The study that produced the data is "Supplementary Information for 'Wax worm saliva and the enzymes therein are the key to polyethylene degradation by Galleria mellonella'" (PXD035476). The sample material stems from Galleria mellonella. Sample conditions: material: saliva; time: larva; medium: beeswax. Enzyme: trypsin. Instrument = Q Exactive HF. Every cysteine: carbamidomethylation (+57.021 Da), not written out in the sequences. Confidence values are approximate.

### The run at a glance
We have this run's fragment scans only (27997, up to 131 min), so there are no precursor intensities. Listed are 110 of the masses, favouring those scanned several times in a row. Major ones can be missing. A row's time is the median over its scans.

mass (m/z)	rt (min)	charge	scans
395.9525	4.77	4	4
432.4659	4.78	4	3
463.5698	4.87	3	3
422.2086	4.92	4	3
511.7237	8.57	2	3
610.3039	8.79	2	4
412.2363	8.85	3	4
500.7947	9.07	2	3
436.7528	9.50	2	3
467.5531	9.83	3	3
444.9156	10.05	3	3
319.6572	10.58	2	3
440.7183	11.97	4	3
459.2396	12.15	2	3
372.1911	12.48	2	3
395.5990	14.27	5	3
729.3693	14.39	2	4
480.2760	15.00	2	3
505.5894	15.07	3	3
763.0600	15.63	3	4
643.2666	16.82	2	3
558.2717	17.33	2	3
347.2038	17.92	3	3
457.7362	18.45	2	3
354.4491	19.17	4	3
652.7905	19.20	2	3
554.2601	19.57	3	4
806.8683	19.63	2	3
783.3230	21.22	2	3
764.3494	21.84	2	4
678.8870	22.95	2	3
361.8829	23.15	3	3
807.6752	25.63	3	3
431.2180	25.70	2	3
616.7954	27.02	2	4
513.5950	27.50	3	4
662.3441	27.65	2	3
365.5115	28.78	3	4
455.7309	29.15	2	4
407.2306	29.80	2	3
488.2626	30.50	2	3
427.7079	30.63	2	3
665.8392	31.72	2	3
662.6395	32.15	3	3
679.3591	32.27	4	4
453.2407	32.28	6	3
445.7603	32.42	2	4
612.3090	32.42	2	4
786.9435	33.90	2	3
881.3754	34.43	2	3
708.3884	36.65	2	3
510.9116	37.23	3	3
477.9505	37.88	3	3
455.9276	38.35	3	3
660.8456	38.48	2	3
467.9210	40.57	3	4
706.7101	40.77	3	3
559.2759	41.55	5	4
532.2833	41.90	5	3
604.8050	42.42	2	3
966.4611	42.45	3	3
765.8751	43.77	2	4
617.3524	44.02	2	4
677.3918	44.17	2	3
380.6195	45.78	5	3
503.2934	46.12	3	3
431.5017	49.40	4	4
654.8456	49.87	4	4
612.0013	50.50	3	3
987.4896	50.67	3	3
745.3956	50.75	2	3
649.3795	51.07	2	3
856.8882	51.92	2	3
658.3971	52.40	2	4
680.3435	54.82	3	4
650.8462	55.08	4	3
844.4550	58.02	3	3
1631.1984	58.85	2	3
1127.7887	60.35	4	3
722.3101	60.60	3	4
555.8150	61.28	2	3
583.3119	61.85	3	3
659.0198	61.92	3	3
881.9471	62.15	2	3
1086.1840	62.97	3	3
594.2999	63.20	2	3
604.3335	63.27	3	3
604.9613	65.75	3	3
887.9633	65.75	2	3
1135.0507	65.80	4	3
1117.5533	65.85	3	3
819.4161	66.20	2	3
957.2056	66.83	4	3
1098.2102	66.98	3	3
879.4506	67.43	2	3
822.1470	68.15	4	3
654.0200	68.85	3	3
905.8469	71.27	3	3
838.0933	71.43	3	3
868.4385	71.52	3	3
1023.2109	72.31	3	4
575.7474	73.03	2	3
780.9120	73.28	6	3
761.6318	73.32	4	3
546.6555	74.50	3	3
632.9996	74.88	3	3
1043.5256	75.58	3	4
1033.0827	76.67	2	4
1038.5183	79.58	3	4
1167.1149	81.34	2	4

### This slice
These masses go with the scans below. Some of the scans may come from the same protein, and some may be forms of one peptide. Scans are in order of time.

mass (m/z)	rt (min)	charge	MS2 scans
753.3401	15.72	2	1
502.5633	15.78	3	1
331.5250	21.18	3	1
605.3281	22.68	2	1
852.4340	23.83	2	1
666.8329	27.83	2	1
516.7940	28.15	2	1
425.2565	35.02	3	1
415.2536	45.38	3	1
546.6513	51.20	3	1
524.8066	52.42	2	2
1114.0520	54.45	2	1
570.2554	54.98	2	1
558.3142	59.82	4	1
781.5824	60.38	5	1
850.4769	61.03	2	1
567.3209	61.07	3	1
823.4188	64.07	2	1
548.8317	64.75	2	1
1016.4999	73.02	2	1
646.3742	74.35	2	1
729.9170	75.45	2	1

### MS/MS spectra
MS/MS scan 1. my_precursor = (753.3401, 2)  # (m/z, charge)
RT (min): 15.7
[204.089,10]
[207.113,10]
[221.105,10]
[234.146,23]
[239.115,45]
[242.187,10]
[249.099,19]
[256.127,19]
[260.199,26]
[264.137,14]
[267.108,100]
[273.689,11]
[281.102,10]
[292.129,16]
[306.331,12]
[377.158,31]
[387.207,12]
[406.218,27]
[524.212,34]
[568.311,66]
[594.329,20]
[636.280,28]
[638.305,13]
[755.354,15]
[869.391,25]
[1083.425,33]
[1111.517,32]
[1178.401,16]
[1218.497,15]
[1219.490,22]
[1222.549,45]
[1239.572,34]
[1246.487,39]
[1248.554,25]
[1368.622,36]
Assignment: HEQEIDCGGGYLK - 0.99
From: Calreticulin (LOC113511933, Q8WPG8)
Peak identities: 267.108: b2; 239.115: a2; 1222.549: y11-NH3; 1246.487: b11; 1368.622: y12; 1239.572: y11; 524.212: b4; 1083.425: b10; 1111.517: y10; 377.158: b3-H2O; 260.199: y2; 869.391: y8; 1219.490: a11 isotope; 594.329: y6; 249.099: b2-H2O; 1218.497: a11; 242.187: y2-H2O

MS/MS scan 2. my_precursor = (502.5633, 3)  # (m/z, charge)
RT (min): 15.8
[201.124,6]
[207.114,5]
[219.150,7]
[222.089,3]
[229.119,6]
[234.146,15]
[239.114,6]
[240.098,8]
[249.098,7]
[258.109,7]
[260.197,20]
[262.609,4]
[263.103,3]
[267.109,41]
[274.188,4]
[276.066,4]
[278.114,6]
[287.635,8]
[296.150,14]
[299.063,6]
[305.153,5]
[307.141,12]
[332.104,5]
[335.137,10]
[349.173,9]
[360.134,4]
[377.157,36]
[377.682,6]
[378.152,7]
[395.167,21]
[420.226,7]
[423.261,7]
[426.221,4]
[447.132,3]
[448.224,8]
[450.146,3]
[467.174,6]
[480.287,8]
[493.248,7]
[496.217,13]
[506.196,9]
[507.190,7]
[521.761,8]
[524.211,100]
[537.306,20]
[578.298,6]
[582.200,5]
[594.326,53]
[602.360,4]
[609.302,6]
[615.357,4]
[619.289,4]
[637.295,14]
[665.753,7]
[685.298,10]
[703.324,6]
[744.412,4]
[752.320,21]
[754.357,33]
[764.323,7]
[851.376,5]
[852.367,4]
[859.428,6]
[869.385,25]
Same neutral mass as scan 1, in a different charge state and at about the same time. Shared peaks include scan 1's b2, b4, y2, y6 and y8.
Assignment: HEQEIDCGGGYLK - 0.99
From: Calreticulin (LOC113511933, Q8WPG8)
Peak identities: 524.211: b4; 594.326: y6; 267.109: b2; 377.157: b3-H2O; 754.357: y7; 869.385: y8; 395.167: b3; 752.320: b6; 260.197: y2; 537.306: y5; 637.295: b5; 496.217: a4; 335.137: internal GGGY; 506.196: b4-H2O; 480.287: y4; 240.098: internal EQ-H2O; 258.109: internal EQ; 423.261: y3; 249.098: b2-H2O; 507.190: b4-NH3; 201.124: internal ID-CO; 278.114: internal GGY; 239.114: a2; 229.119: internal ID; 609.302: a5; 377.682: y7 2+; 851.376: y8-H2O; 332.104: internal CGGG; 276.066: internal DC; 262.609: b4 2+; 619.289: b5-H2O

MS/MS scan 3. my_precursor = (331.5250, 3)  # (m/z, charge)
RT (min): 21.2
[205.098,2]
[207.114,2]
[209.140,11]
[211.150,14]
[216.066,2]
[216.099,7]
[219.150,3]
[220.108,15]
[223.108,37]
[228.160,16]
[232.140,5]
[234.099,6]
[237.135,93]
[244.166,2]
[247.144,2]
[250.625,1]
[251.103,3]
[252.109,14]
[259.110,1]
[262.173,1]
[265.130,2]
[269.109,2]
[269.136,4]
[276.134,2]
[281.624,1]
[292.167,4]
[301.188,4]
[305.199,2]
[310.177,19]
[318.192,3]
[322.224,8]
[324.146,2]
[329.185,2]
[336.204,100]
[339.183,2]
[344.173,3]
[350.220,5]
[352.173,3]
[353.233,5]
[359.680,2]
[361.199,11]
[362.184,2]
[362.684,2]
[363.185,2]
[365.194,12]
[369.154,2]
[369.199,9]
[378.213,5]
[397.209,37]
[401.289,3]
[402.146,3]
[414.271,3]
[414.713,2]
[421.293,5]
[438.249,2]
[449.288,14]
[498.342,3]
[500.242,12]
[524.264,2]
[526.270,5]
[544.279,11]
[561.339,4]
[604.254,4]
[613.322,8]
Assignment: VHVIFSYK - 0.99
From: Calreticulin (LOC113511933, Q8WPG8)
Peak identities: 336.204: b3; 237.135: b2; 397.209: y3; 223.108: internal SY-CO; 310.177: y2; 449.288: b4; 544.279: y4; 209.140: a2; 421.293: a4; 350.220: internal HVI; 526.270: y4-H2O; 292.167: y2-H2O; 318.192: b3-H2O; 251.103: internal SY; 329.185: y5 2+

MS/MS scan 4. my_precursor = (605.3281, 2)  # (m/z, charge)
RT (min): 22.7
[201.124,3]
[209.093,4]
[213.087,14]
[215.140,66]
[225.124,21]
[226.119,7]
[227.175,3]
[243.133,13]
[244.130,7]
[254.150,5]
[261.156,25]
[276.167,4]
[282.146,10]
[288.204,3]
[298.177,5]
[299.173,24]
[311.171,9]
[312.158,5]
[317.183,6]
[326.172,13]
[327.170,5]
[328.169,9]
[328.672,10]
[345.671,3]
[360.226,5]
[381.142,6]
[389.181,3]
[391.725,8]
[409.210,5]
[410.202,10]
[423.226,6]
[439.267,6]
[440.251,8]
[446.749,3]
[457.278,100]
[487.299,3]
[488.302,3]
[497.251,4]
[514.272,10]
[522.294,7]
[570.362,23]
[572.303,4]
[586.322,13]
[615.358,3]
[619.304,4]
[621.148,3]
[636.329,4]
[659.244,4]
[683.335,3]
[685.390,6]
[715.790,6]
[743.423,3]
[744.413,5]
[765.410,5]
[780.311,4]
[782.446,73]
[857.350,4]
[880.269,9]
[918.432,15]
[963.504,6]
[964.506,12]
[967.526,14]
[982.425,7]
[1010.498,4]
Assignment: EIGQPDIPVNK - 0.99
From: Phosphoglycerate mutase (LOC113515125, A0A6J1WKC4)
Peak identities: 457.278: y4; 782.446: y7; 215.140: a2; 261.156: y2; 299.173: internal IGQ; 570.362: y5; 225.124: b2-H2O; 213.087: internal PD; 967.526: y9; 326.172: internal PDI; 243.133: b2; 410.202: b4-H2O; 282.146: b3-H2O; 311.171: internal PVN; 391.725: y7 2+; 440.251: y4-NH3; 244.130: y2-NH3; 226.119: internal QP; 522.294: internal PDIPV; 423.226: internal PDIP; 439.267: y4-H2O; 685.390: y6; 360.226: y3; 765.410: y7-NH3; 446.749: y8-H2O 2+

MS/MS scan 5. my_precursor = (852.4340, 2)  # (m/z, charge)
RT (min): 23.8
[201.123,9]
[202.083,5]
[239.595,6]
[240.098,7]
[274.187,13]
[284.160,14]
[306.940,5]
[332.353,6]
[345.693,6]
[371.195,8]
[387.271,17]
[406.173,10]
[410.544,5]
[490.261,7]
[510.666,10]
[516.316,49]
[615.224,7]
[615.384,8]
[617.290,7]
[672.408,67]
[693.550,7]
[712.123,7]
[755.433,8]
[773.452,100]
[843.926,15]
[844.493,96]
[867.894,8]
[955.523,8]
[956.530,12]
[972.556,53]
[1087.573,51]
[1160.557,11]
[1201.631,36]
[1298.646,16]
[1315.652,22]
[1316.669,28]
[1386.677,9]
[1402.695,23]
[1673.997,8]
Assignment: LSTSNNDQATGVEIVR - 0.99
From: Heat shock protein 60A-like (LOC113515938, A0A6J1WM77)
Peak identities: 773.452: y7; 844.493: y8; 672.408: y6; 972.556: y9; 1087.573: y10; 516.316: y4; 1201.631: y11; 1402.695: y13; 1315.652: y12; 387.271: y3; 1298.646: y12-NH3; 843.926: precursor-NH3 2+; 284.160: b3-H2O; 274.187: y2; 201.123: b2; 615.384: y5; 955.523: y9-NH3; 755.433: y7-H2O; 371.195: b4-H2O; 617.290: b6; 202.083: internal SN

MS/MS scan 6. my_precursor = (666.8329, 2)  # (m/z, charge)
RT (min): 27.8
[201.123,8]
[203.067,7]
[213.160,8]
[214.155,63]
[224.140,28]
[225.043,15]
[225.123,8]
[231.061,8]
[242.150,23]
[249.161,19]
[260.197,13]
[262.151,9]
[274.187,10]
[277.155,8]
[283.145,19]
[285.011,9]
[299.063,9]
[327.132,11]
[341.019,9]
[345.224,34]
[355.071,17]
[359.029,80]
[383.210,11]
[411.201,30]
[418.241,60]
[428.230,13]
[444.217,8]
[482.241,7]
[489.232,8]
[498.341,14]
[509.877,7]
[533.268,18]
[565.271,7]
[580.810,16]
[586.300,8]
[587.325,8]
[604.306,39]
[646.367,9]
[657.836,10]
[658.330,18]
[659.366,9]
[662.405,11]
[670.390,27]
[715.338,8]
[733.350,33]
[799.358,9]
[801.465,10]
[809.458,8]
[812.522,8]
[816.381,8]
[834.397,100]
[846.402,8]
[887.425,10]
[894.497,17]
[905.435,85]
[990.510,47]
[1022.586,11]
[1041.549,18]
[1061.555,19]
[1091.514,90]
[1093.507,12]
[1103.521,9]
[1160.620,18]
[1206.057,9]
Assignment: QLWATEADGSVR - 0.99
From: Venom dipeptidyl peptidase 4 (LOC113517033, A0A6J1WPV0)
Peak identities: 834.397: y8; 1091.514: y10; 905.435: y9; 214.155: a2; 418.241: y4; 604.306: y6; 733.350: y7; 411.201: b3-NH3; 224.140: b2-H2O; 242.150: b2; 533.268: y5; 428.230: b3; 274.187: y2; 887.425: y9-H2O; 586.300: y6-H2O; 715.338: y7-H2O; 225.123: b2-NH3; 816.381: y8-H2O; 444.217: y9-H2O 2+; 482.241: b4-NH3

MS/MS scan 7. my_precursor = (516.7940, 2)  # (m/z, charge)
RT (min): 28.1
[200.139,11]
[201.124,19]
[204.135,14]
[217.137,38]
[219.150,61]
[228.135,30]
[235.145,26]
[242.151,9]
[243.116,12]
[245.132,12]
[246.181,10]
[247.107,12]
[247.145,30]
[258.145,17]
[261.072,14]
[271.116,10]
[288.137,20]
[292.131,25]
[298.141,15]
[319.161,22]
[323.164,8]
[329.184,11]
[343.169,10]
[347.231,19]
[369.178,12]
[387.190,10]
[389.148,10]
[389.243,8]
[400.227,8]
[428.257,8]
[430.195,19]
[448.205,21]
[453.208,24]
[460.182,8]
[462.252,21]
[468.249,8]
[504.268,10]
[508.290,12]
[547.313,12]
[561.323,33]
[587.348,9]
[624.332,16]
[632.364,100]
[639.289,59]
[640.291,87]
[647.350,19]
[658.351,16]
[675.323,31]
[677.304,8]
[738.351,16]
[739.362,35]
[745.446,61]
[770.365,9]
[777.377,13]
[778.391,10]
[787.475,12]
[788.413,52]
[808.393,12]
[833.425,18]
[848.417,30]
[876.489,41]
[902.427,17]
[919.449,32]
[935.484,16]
Assignment: GVMLAVDTVK - 0.99
From: Heat shock protein 60A-like (LOC113515938, A0A6J1WM77)
Peak identities: 632.364: y6; 745.446: y7; 876.489: y8; 561.323: y5; 462.252: y4; 288.137: b3; 347.231: y3; 387.190: internal AVDT; 246.181: y2

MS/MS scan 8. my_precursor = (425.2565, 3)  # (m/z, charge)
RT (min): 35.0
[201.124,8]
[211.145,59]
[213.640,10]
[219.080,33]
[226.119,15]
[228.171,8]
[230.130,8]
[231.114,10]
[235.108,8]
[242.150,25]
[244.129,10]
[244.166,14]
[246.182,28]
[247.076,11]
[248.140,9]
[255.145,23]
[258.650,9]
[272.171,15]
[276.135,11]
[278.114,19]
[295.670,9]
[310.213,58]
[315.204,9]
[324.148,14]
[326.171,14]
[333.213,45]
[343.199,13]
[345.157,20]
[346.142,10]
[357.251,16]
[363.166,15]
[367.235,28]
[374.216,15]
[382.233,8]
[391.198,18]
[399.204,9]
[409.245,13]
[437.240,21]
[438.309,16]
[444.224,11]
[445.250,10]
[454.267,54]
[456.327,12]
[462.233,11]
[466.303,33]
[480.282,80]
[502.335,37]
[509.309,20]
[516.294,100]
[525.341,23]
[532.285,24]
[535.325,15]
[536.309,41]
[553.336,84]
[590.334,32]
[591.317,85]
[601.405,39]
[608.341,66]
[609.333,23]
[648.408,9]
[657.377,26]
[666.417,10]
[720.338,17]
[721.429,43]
Assignment: DKPLVIQFSVK - 0.99
From: Calreticulin (LOC113511933, Q8WPG8)
Peak identities: 591.317: y5-NH3; 553.336: b5; 480.282: y4; 608.341: y5; 211.145: internal PL; 310.213: internal PLV; 454.267: b4; 333.213: y3; 721.429: y6; 536.309: b5-NH3; 590.334: y5-H2O; 246.182: y2; 242.150: internal IQ; 525.341: a5; 437.240: b4-NH3; 345.157: internal QFS-H2O; 438.309: internal KPLV; 535.325: b5-H2O; 363.166: internal QFS; 226.119: b2-H2O; 462.233: internal QFSV; 276.135: internal QF; 244.129: b2; 666.417: b6; 248.140: internal QF-CO; 295.670: y5-H2O 2+; 315.204: y3-H2O; 648.408: b6-H2O; 235.108: internal FS; 228.171: y2-H2O

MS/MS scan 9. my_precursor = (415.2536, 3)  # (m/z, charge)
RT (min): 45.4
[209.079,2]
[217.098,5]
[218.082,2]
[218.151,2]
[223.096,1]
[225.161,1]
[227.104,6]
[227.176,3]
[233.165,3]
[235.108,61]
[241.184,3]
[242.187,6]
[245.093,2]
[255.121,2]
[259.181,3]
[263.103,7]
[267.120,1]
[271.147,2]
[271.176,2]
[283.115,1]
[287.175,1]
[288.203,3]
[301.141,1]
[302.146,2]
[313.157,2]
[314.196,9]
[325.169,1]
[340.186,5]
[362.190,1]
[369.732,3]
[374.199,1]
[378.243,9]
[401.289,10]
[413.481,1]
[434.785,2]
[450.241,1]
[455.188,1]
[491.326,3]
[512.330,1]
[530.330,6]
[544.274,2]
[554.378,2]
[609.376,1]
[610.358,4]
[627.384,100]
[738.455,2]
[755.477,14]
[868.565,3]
Assignment: DFLLKPEILR - 0.99
From: RNA helicase (LOC113515054, A0A6J1WJX9)
Peak identities: 627.384: y5; 235.108: a2; 755.477: y6; 401.289: y3; 378.243: y6 2+; 314.196: y5 2+; 263.103: b2; 242.187: internal LK; 227.104: internal PE; 530.330: y4; 340.186: internal PEI; 610.358: y5-NH3; 868.565: y7; 491.326: y8 2+; 369.732: y6-NH3 2+; 288.203: y2; 227.176: internal LL; 434.785: y7 2+; 738.455: y6-NH3; 271.176: y2-NH3; 245.093: b2-H2O; 609.376: y5-H2O

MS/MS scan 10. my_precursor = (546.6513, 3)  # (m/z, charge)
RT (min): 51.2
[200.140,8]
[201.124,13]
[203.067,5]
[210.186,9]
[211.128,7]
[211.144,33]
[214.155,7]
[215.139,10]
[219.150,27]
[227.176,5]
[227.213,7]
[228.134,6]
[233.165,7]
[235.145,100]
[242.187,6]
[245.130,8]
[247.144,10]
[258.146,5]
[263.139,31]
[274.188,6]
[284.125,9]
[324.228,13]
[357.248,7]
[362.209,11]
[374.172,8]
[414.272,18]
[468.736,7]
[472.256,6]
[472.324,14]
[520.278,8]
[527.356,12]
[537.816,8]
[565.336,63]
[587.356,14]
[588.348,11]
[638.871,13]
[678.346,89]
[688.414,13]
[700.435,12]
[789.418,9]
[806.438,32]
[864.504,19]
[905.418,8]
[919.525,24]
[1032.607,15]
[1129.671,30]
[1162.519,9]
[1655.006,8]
Assignment: YVVFPLLKPGETFK - 0.99
From: Tyrosine--tRNA ligase (LOC113510711, A0A6J1WGR6)
Peak identities: 235.145: a2; 678.346: y6; 565.336: y10 2+; 211.144: internal PL; 806.438: y7; 263.139: b2; 1129.671: y10; 219.150: internal VF-CO; 919.525: y8; 1032.607: y9; 324.228: internal PLL; 638.871: y11 2+; 688.414: y12 2+; 362.209: b3; 247.144: internal VF; 789.418: y7-NH3; 284.125: internal PGE; 245.130: b2-H2O; 242.187: internal LK; 227.176: internal LL

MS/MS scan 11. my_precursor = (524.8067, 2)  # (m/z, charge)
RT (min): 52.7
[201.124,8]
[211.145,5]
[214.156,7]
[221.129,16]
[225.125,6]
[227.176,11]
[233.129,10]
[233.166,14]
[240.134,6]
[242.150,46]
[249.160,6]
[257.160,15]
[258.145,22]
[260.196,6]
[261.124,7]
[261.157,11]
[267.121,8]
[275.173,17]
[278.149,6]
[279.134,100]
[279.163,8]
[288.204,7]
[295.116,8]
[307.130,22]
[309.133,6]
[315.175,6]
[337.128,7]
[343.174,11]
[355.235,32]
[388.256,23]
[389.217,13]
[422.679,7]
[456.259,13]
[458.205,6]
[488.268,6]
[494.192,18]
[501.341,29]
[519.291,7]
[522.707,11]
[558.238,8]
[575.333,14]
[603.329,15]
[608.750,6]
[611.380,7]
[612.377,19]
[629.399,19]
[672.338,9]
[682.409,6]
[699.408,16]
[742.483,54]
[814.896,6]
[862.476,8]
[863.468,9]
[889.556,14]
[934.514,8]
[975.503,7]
Assignment: no peptide assigned

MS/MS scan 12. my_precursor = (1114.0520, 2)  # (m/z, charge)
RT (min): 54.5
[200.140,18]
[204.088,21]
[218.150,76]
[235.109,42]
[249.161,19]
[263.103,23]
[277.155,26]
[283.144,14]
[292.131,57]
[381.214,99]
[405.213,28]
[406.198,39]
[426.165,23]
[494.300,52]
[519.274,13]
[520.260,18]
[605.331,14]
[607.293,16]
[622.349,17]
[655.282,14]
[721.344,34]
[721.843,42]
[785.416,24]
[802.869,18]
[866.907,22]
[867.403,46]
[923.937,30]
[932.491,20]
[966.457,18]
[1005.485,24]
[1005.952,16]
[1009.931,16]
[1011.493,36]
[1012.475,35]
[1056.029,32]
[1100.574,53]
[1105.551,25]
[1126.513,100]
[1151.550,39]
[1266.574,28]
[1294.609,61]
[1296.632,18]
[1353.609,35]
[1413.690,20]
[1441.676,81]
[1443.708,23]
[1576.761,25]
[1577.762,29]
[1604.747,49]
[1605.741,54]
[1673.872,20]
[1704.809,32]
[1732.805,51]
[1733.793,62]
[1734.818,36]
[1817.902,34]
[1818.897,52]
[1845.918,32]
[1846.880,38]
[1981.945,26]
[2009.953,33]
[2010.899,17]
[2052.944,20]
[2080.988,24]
Assignment: none found

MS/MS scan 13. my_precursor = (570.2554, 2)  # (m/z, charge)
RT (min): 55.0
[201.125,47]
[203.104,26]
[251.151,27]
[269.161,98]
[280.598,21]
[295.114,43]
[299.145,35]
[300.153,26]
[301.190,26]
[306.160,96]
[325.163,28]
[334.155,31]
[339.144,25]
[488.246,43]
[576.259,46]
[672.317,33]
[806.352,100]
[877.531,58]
Assignment: FWTECFHL - 0.90
From: Venom dipeptidyl peptidase 4 (LOC113517033, A0A6J1WPV0)
Peak identities: 806.352: y6; 269.161: y2; 306.160: a2; 576.259: y4; 334.155: b2; 251.151: y2-H2O

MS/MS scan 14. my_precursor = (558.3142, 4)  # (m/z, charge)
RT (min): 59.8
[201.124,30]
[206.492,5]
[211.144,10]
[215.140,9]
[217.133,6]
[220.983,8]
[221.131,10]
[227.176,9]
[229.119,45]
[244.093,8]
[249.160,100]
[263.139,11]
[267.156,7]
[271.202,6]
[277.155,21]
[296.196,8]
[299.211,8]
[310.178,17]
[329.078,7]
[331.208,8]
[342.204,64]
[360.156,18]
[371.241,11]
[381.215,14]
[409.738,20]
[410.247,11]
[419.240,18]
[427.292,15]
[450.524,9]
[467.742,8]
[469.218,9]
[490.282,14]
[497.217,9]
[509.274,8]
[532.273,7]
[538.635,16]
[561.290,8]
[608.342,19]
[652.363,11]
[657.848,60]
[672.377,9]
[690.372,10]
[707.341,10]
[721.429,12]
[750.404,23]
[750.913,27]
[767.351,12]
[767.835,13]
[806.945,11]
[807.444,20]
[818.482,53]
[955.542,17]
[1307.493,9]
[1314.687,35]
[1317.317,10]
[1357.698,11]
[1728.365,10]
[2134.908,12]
Assignment: YLLDLLGKPFDHPLVQAYK - 0.99
From: Hypoxia up-regulated protein 1 (LOC113512998, A0ABM3MEP6)
Peak identities: 249.160: a2; 342.204: internal LLD; 657.848: y11 2+; 818.482: y7; 229.119: internal LD; 1314.687: y11; 201.124: internal LD-CO; 750.404: y13 2+; 277.155: b2; 807.444: y14 2+ isotope; 409.738: y7 2+; 608.342: y5; 360.156: internal PFD; 310.178: y2; 955.542: y8; 381.215: y3; 721.429: y6; 806.945: y14 2+; 211.144: internal PL; 497.217: internal PFDH; 227.176: internal LL; 672.377: internal PLVQAY; 299.211: internal LGK; 509.274: y4

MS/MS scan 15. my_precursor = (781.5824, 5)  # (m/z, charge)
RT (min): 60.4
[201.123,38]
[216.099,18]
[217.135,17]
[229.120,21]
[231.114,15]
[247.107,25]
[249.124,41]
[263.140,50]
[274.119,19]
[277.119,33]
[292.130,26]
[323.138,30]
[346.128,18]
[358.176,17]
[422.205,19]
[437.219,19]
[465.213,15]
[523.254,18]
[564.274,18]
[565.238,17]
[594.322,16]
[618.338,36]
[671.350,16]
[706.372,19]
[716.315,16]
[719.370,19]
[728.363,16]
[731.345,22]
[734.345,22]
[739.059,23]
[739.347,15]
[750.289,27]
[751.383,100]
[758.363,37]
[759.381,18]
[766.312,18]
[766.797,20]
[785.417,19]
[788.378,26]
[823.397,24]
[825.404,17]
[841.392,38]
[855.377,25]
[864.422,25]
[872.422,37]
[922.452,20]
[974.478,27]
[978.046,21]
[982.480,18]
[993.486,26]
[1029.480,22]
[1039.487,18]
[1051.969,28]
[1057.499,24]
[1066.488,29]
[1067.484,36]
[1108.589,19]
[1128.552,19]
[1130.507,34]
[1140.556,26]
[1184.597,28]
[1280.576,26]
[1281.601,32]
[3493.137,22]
Assignment: unassigned

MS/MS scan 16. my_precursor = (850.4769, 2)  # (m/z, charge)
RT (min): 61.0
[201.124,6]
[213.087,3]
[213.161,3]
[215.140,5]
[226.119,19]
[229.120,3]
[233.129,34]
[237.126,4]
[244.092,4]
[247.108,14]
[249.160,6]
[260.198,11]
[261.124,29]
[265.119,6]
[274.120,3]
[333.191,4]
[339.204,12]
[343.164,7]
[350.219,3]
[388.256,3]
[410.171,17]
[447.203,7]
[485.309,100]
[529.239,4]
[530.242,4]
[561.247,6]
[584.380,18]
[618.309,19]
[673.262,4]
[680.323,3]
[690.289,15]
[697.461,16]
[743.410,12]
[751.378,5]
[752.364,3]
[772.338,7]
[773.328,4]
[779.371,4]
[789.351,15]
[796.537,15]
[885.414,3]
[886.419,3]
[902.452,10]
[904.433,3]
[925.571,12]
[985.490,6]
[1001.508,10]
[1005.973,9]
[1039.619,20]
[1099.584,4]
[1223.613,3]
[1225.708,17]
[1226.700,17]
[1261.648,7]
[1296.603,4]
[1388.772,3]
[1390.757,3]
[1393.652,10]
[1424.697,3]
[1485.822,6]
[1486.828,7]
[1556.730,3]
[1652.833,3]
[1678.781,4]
Assignment: TLPYWNEVIVPQIK - 0.99
From: Phosphoglycerate mutase (LOC113515125, A0A6J1WKC4)
Peak identities: 485.309: y4; 1039.619: y9; 584.380: y5; 1226.700: y10 isotope; 1225.708: y10; 697.461: y6; 796.537: y7; 690.289: internal PYWNE; 743.410: y12 2+; 925.571: y8; 339.204: internal PQI; 260.198: y2; 447.203: internal PYW; 1486.828: y12 isotope; 343.164: internal NEV; 1485.822: y12; 985.490: b8-H2O; 561.247: internal PYWN; 215.140: b2; 529.239: internal WNEV; 886.419: b7-H2O; 1388.772: y11; 388.256: y3; 904.433: b7

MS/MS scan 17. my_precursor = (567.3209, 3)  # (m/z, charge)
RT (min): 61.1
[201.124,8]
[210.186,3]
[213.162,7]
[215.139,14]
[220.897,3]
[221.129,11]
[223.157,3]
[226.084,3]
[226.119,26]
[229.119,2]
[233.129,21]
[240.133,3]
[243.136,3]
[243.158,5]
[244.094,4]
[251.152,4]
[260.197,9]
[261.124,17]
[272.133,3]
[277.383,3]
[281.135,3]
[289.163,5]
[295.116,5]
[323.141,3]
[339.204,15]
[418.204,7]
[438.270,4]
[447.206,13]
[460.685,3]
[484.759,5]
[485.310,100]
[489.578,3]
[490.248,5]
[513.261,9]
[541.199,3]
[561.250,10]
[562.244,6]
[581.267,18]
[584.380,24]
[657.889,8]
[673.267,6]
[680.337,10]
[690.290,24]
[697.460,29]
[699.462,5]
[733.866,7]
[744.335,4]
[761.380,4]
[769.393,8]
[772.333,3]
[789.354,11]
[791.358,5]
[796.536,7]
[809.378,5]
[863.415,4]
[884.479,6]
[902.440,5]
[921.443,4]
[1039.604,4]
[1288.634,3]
The same neutral mass as scan 16, at another charge and at about the same time. The peaks in common include scan 16's b2, y2, y4, y5, y6, y7 and y9.
Assignment: TLPYWNEVIVPQIK - 0.99
From: Phosphoglycerate mutase (LOC113515125, A0A6J1WKC4)
Peak identities: 485.310: y4; 697.460: y6; 584.380: y5; 690.290: internal PYWNE; 339.204: internal PQI; 215.139: b2; 447.206: internal PYW; 789.354: internal PYWNEV; 561.250: internal PYWN; 260.197: y2; 796.536: y7; 243.158: y4 2+; 1039.604: y9; 438.270: internal IVPQ

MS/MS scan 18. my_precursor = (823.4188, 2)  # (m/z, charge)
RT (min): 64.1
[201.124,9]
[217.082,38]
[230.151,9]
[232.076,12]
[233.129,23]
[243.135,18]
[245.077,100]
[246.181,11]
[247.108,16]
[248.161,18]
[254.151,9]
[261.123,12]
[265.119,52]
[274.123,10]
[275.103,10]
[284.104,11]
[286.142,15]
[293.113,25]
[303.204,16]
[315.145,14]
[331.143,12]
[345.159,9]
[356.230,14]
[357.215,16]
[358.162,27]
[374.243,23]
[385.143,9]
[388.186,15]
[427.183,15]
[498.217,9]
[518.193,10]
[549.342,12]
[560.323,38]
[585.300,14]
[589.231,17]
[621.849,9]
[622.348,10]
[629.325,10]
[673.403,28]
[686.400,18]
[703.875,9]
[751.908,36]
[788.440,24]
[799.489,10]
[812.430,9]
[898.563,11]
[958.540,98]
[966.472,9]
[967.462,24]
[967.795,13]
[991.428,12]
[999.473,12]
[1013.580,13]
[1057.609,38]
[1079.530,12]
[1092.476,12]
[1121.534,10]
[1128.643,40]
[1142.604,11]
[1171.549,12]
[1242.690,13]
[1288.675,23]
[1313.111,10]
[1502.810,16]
Assignment: DELCAVGLDLWQVK - 0.99
From: Calreticulin (LOC113511933, Q8WPG8)
Peak identities: 245.077: b2; 958.540: y8; 1128.643: y10; 217.082: a2; 560.323: y4; 1057.609: y9; 673.403: y5; 358.162: b3; 788.440: y6; 1288.675: y11; 374.243: y3; 243.135: internal EL; 589.231: b5; 357.215: y3-NH3; 286.142: internal GLD; 356.230: y3-H2O; 315.145: internal WQ; 331.143: internal CAV; 232.076: internal CA; 246.181: y2; 274.123: internal LC; 518.193: b4; 345.159: internal LCA

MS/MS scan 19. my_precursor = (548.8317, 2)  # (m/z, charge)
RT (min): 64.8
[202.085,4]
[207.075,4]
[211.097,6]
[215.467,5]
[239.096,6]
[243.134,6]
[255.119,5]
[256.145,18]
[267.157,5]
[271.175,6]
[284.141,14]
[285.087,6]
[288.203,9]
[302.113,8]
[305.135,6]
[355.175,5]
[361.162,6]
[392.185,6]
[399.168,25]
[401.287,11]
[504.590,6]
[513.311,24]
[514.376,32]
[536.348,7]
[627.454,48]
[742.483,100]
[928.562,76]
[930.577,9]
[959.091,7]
Assignment: APWDLLILR - 0.99
From: Tyrosine--tRNA ligase (LOC113510711, A0A6J1WGR6)
Peak identities: 742.483: y6; 928.562: y7; 627.454: y5; 514.376: y4; 399.168: internal PWD; 513.311: y8 2+; 256.145: internal PW-CO; 284.141: internal PW; 401.287: y3; 288.203: y2; 302.113: internal WD; 271.175: y2-NH3; 355.175: b3

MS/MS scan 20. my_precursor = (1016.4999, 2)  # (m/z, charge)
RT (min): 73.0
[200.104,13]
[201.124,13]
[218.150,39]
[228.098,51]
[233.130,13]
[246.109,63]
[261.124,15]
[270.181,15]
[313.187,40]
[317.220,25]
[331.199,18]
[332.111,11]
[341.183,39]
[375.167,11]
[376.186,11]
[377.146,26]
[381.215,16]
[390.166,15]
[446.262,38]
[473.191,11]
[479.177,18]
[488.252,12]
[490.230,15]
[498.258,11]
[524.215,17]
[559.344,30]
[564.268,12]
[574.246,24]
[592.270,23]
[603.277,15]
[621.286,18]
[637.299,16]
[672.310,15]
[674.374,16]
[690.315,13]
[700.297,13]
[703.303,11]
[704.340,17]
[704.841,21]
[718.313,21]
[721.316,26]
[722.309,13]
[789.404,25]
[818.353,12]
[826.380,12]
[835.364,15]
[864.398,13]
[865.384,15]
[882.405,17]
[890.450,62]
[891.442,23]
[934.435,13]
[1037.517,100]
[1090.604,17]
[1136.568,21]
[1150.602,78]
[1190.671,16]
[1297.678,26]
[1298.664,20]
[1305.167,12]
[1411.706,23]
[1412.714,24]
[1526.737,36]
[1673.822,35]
Assignment: SGTIFDNFLFTDDIEVAK - 0.99
From: Calreticulin (LOC113511933, Q8WPG8)
Peak identities: 1037.517: y9; 1150.602: y10; 246.109: b3; 890.450: y8; 228.098: b3-H2O; 218.150: y2; 341.183: b4-H2O; 446.262: y4; 1526.737: y13; 1673.822: y14; 559.344: y5; 377.146: internal FDN; 1297.678: y11; 789.404: y7; 317.220: y3; 1412.714: y12 isotope; 1411.706: y12; 718.313: b7-NH3; 479.177: internal FTDD; 621.286: b6; 882.405: b8; 524.215: internal FDNF; 674.374: y6; 490.230: internal IFDN; 865.384: b8-NH3; 603.277: b6-H2O; 864.398: b8-H2O; 201.124: y2-NH3; 488.252: b5-H2O; 332.111: internal TDD; 473.191: internal DDIE; 376.186: internal IFD

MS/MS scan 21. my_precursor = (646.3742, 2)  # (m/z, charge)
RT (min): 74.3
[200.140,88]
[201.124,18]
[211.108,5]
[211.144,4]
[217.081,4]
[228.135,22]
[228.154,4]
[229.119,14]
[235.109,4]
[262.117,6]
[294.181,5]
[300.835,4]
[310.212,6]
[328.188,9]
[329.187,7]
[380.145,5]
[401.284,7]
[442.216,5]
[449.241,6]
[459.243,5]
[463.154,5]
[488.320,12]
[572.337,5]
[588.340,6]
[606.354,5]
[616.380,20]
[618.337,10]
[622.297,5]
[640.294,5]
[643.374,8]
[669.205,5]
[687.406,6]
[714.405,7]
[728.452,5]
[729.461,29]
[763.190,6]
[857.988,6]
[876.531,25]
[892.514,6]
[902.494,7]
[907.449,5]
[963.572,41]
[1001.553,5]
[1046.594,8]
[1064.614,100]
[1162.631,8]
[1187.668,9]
Assignment: NITSFIQSLLR - 0.99
From: Actin-related protein 3 (LOC113521886, A0A6J1X881)
Peak identities: 1064.614: y9; 200.140: a2; 963.572: y8; 729.461: y6; 876.531: y7; 228.135: b2; 616.380: y5; 201.124: internal SL; 488.320: y4; 1046.594: y9-H2O; 401.284: y3; 329.187: b3; 449.241: internal ITSF; 211.108: b2-NH3; 235.109: internal SF

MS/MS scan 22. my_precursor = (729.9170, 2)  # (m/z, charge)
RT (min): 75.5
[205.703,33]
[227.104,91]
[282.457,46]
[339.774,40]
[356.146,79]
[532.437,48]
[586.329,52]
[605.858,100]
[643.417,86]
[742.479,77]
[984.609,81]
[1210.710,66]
Assignment: FTPEELVAQLLAK - 0.90
From: Hypoxia up-regulated protein 1 (LOC113512998, A0ABM3MEP6)
Peak identities: 605.858: y11 2+; 227.104: internal PE; 643.417: y6; 984.609: y9; 356.146: internal PEE; 742.479: y7; 1210.710: y11

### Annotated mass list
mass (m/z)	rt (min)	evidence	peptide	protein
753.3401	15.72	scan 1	HEQEIDCGGGYLK	Calreticulin (Q8WPG8)
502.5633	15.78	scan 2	HEQEIDCGGGYLK	Calreticulin (Q8WPG8)
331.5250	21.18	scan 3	VHVIFSYK	Calreticulin (Q8WPG8)
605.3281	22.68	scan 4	EIGQPDIPVNK	Phosphoglycerate mutase (A0A6J1WKC4)
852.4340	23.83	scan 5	LSTSNNDQATGVEIVR	Heat shock protein 60A-like (A0A6J1WM77)
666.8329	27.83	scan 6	QLWATEADGSVR	Venom dipeptidyl peptidase 4 (A0A6J1WPV0)
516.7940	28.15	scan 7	GVMLAVDTVK	Heat shock protein 60A-like (A0A6J1WM77)
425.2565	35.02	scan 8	DKPLVIQFSVK	Calreticulin (Q8WPG8)
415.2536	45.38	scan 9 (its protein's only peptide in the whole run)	DFLLKPEILR	RNA helicase (A0A6J1WJX9) (rests on one peptide)
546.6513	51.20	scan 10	YVVFPLLKPGETFK	Tyrosine--tRNA ligase (A0A6J1WGR6)
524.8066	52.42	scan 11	unknown	-
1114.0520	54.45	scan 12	unknown	-
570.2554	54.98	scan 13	FWTECFHL	Venom dipeptidyl peptidase 4 (A0A6J1WPV0)
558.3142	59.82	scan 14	YLLDLLGKPFDHPLVQAYK	Hypoxia up-regulated protein 1 (A0ABM3MEP6)
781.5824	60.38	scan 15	unknown	-
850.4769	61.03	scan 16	TLPYWNEVIVPQIK	Phosphoglycerate mutase (A0A6J1WKC4)
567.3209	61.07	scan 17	TLPYWNEVIVPQIK	Phosphoglycerate mutase (A0A6J1WKC4)
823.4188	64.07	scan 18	DELCAVGLDLWQVK	Calreticulin (Q8WPG8)
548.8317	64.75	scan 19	APWDLLILR	Tyrosine--tRNA ligase (A0A6J1WGR6)
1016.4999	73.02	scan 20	SGTIFDNFLFTDDIEVAK	Calreticulin (Q8WPG8)
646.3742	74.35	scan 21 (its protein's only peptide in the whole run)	NITSFIQSLLR	Actin-related protein 3 (A0A6J1X881) (rests on one peptide)
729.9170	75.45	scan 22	FTPEELVAQLLAK	Hypoxia up-regulated protein 1 (A0ABM3MEP6)

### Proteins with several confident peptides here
- Scans 1, 2, 3, 8, 18 and 20: 5 peptides of Calreticulin (LOC113511933, Q8WPG8). These scans cover residues 88-111, 144-151 and 309-340 of its 397 residues.
- Scans 4, 16 and 17: 2 peptides of Phosphoglycerate mutase (LOC113515125, A0A6J1WKC4). These scans cover residues 74-84 and 165-178 of its 255 residues.
- Scans 5 and 7: 2 peptides of Heat shock protein 60A-like (LOC113515938, A0A6J1WM77). These scans cover residues 141-150 and 452-467 of its 572 residues.
- Scans 6 and 13: 2 peptides of Venom dipeptidyl peptidase 4 (LOC113517033, A0A6J1WPV0). These scans cover residues 414-425 and 739-746 of its 746 residues.
- Scans 10 and 19: 2 peptides of Tyrosine--tRNA ligase (LOC113510711, A0A6J1WGR6). These scans cover residues 82-90 and 263-276 of its 522 residues.
- Scans 14 and 22: 2 peptides of Hypoxia up-regulated protein 1 (LOC113512998, A0ABM3MEP6). These scans cover residues 93-111 and 137-149 of its 922 residues.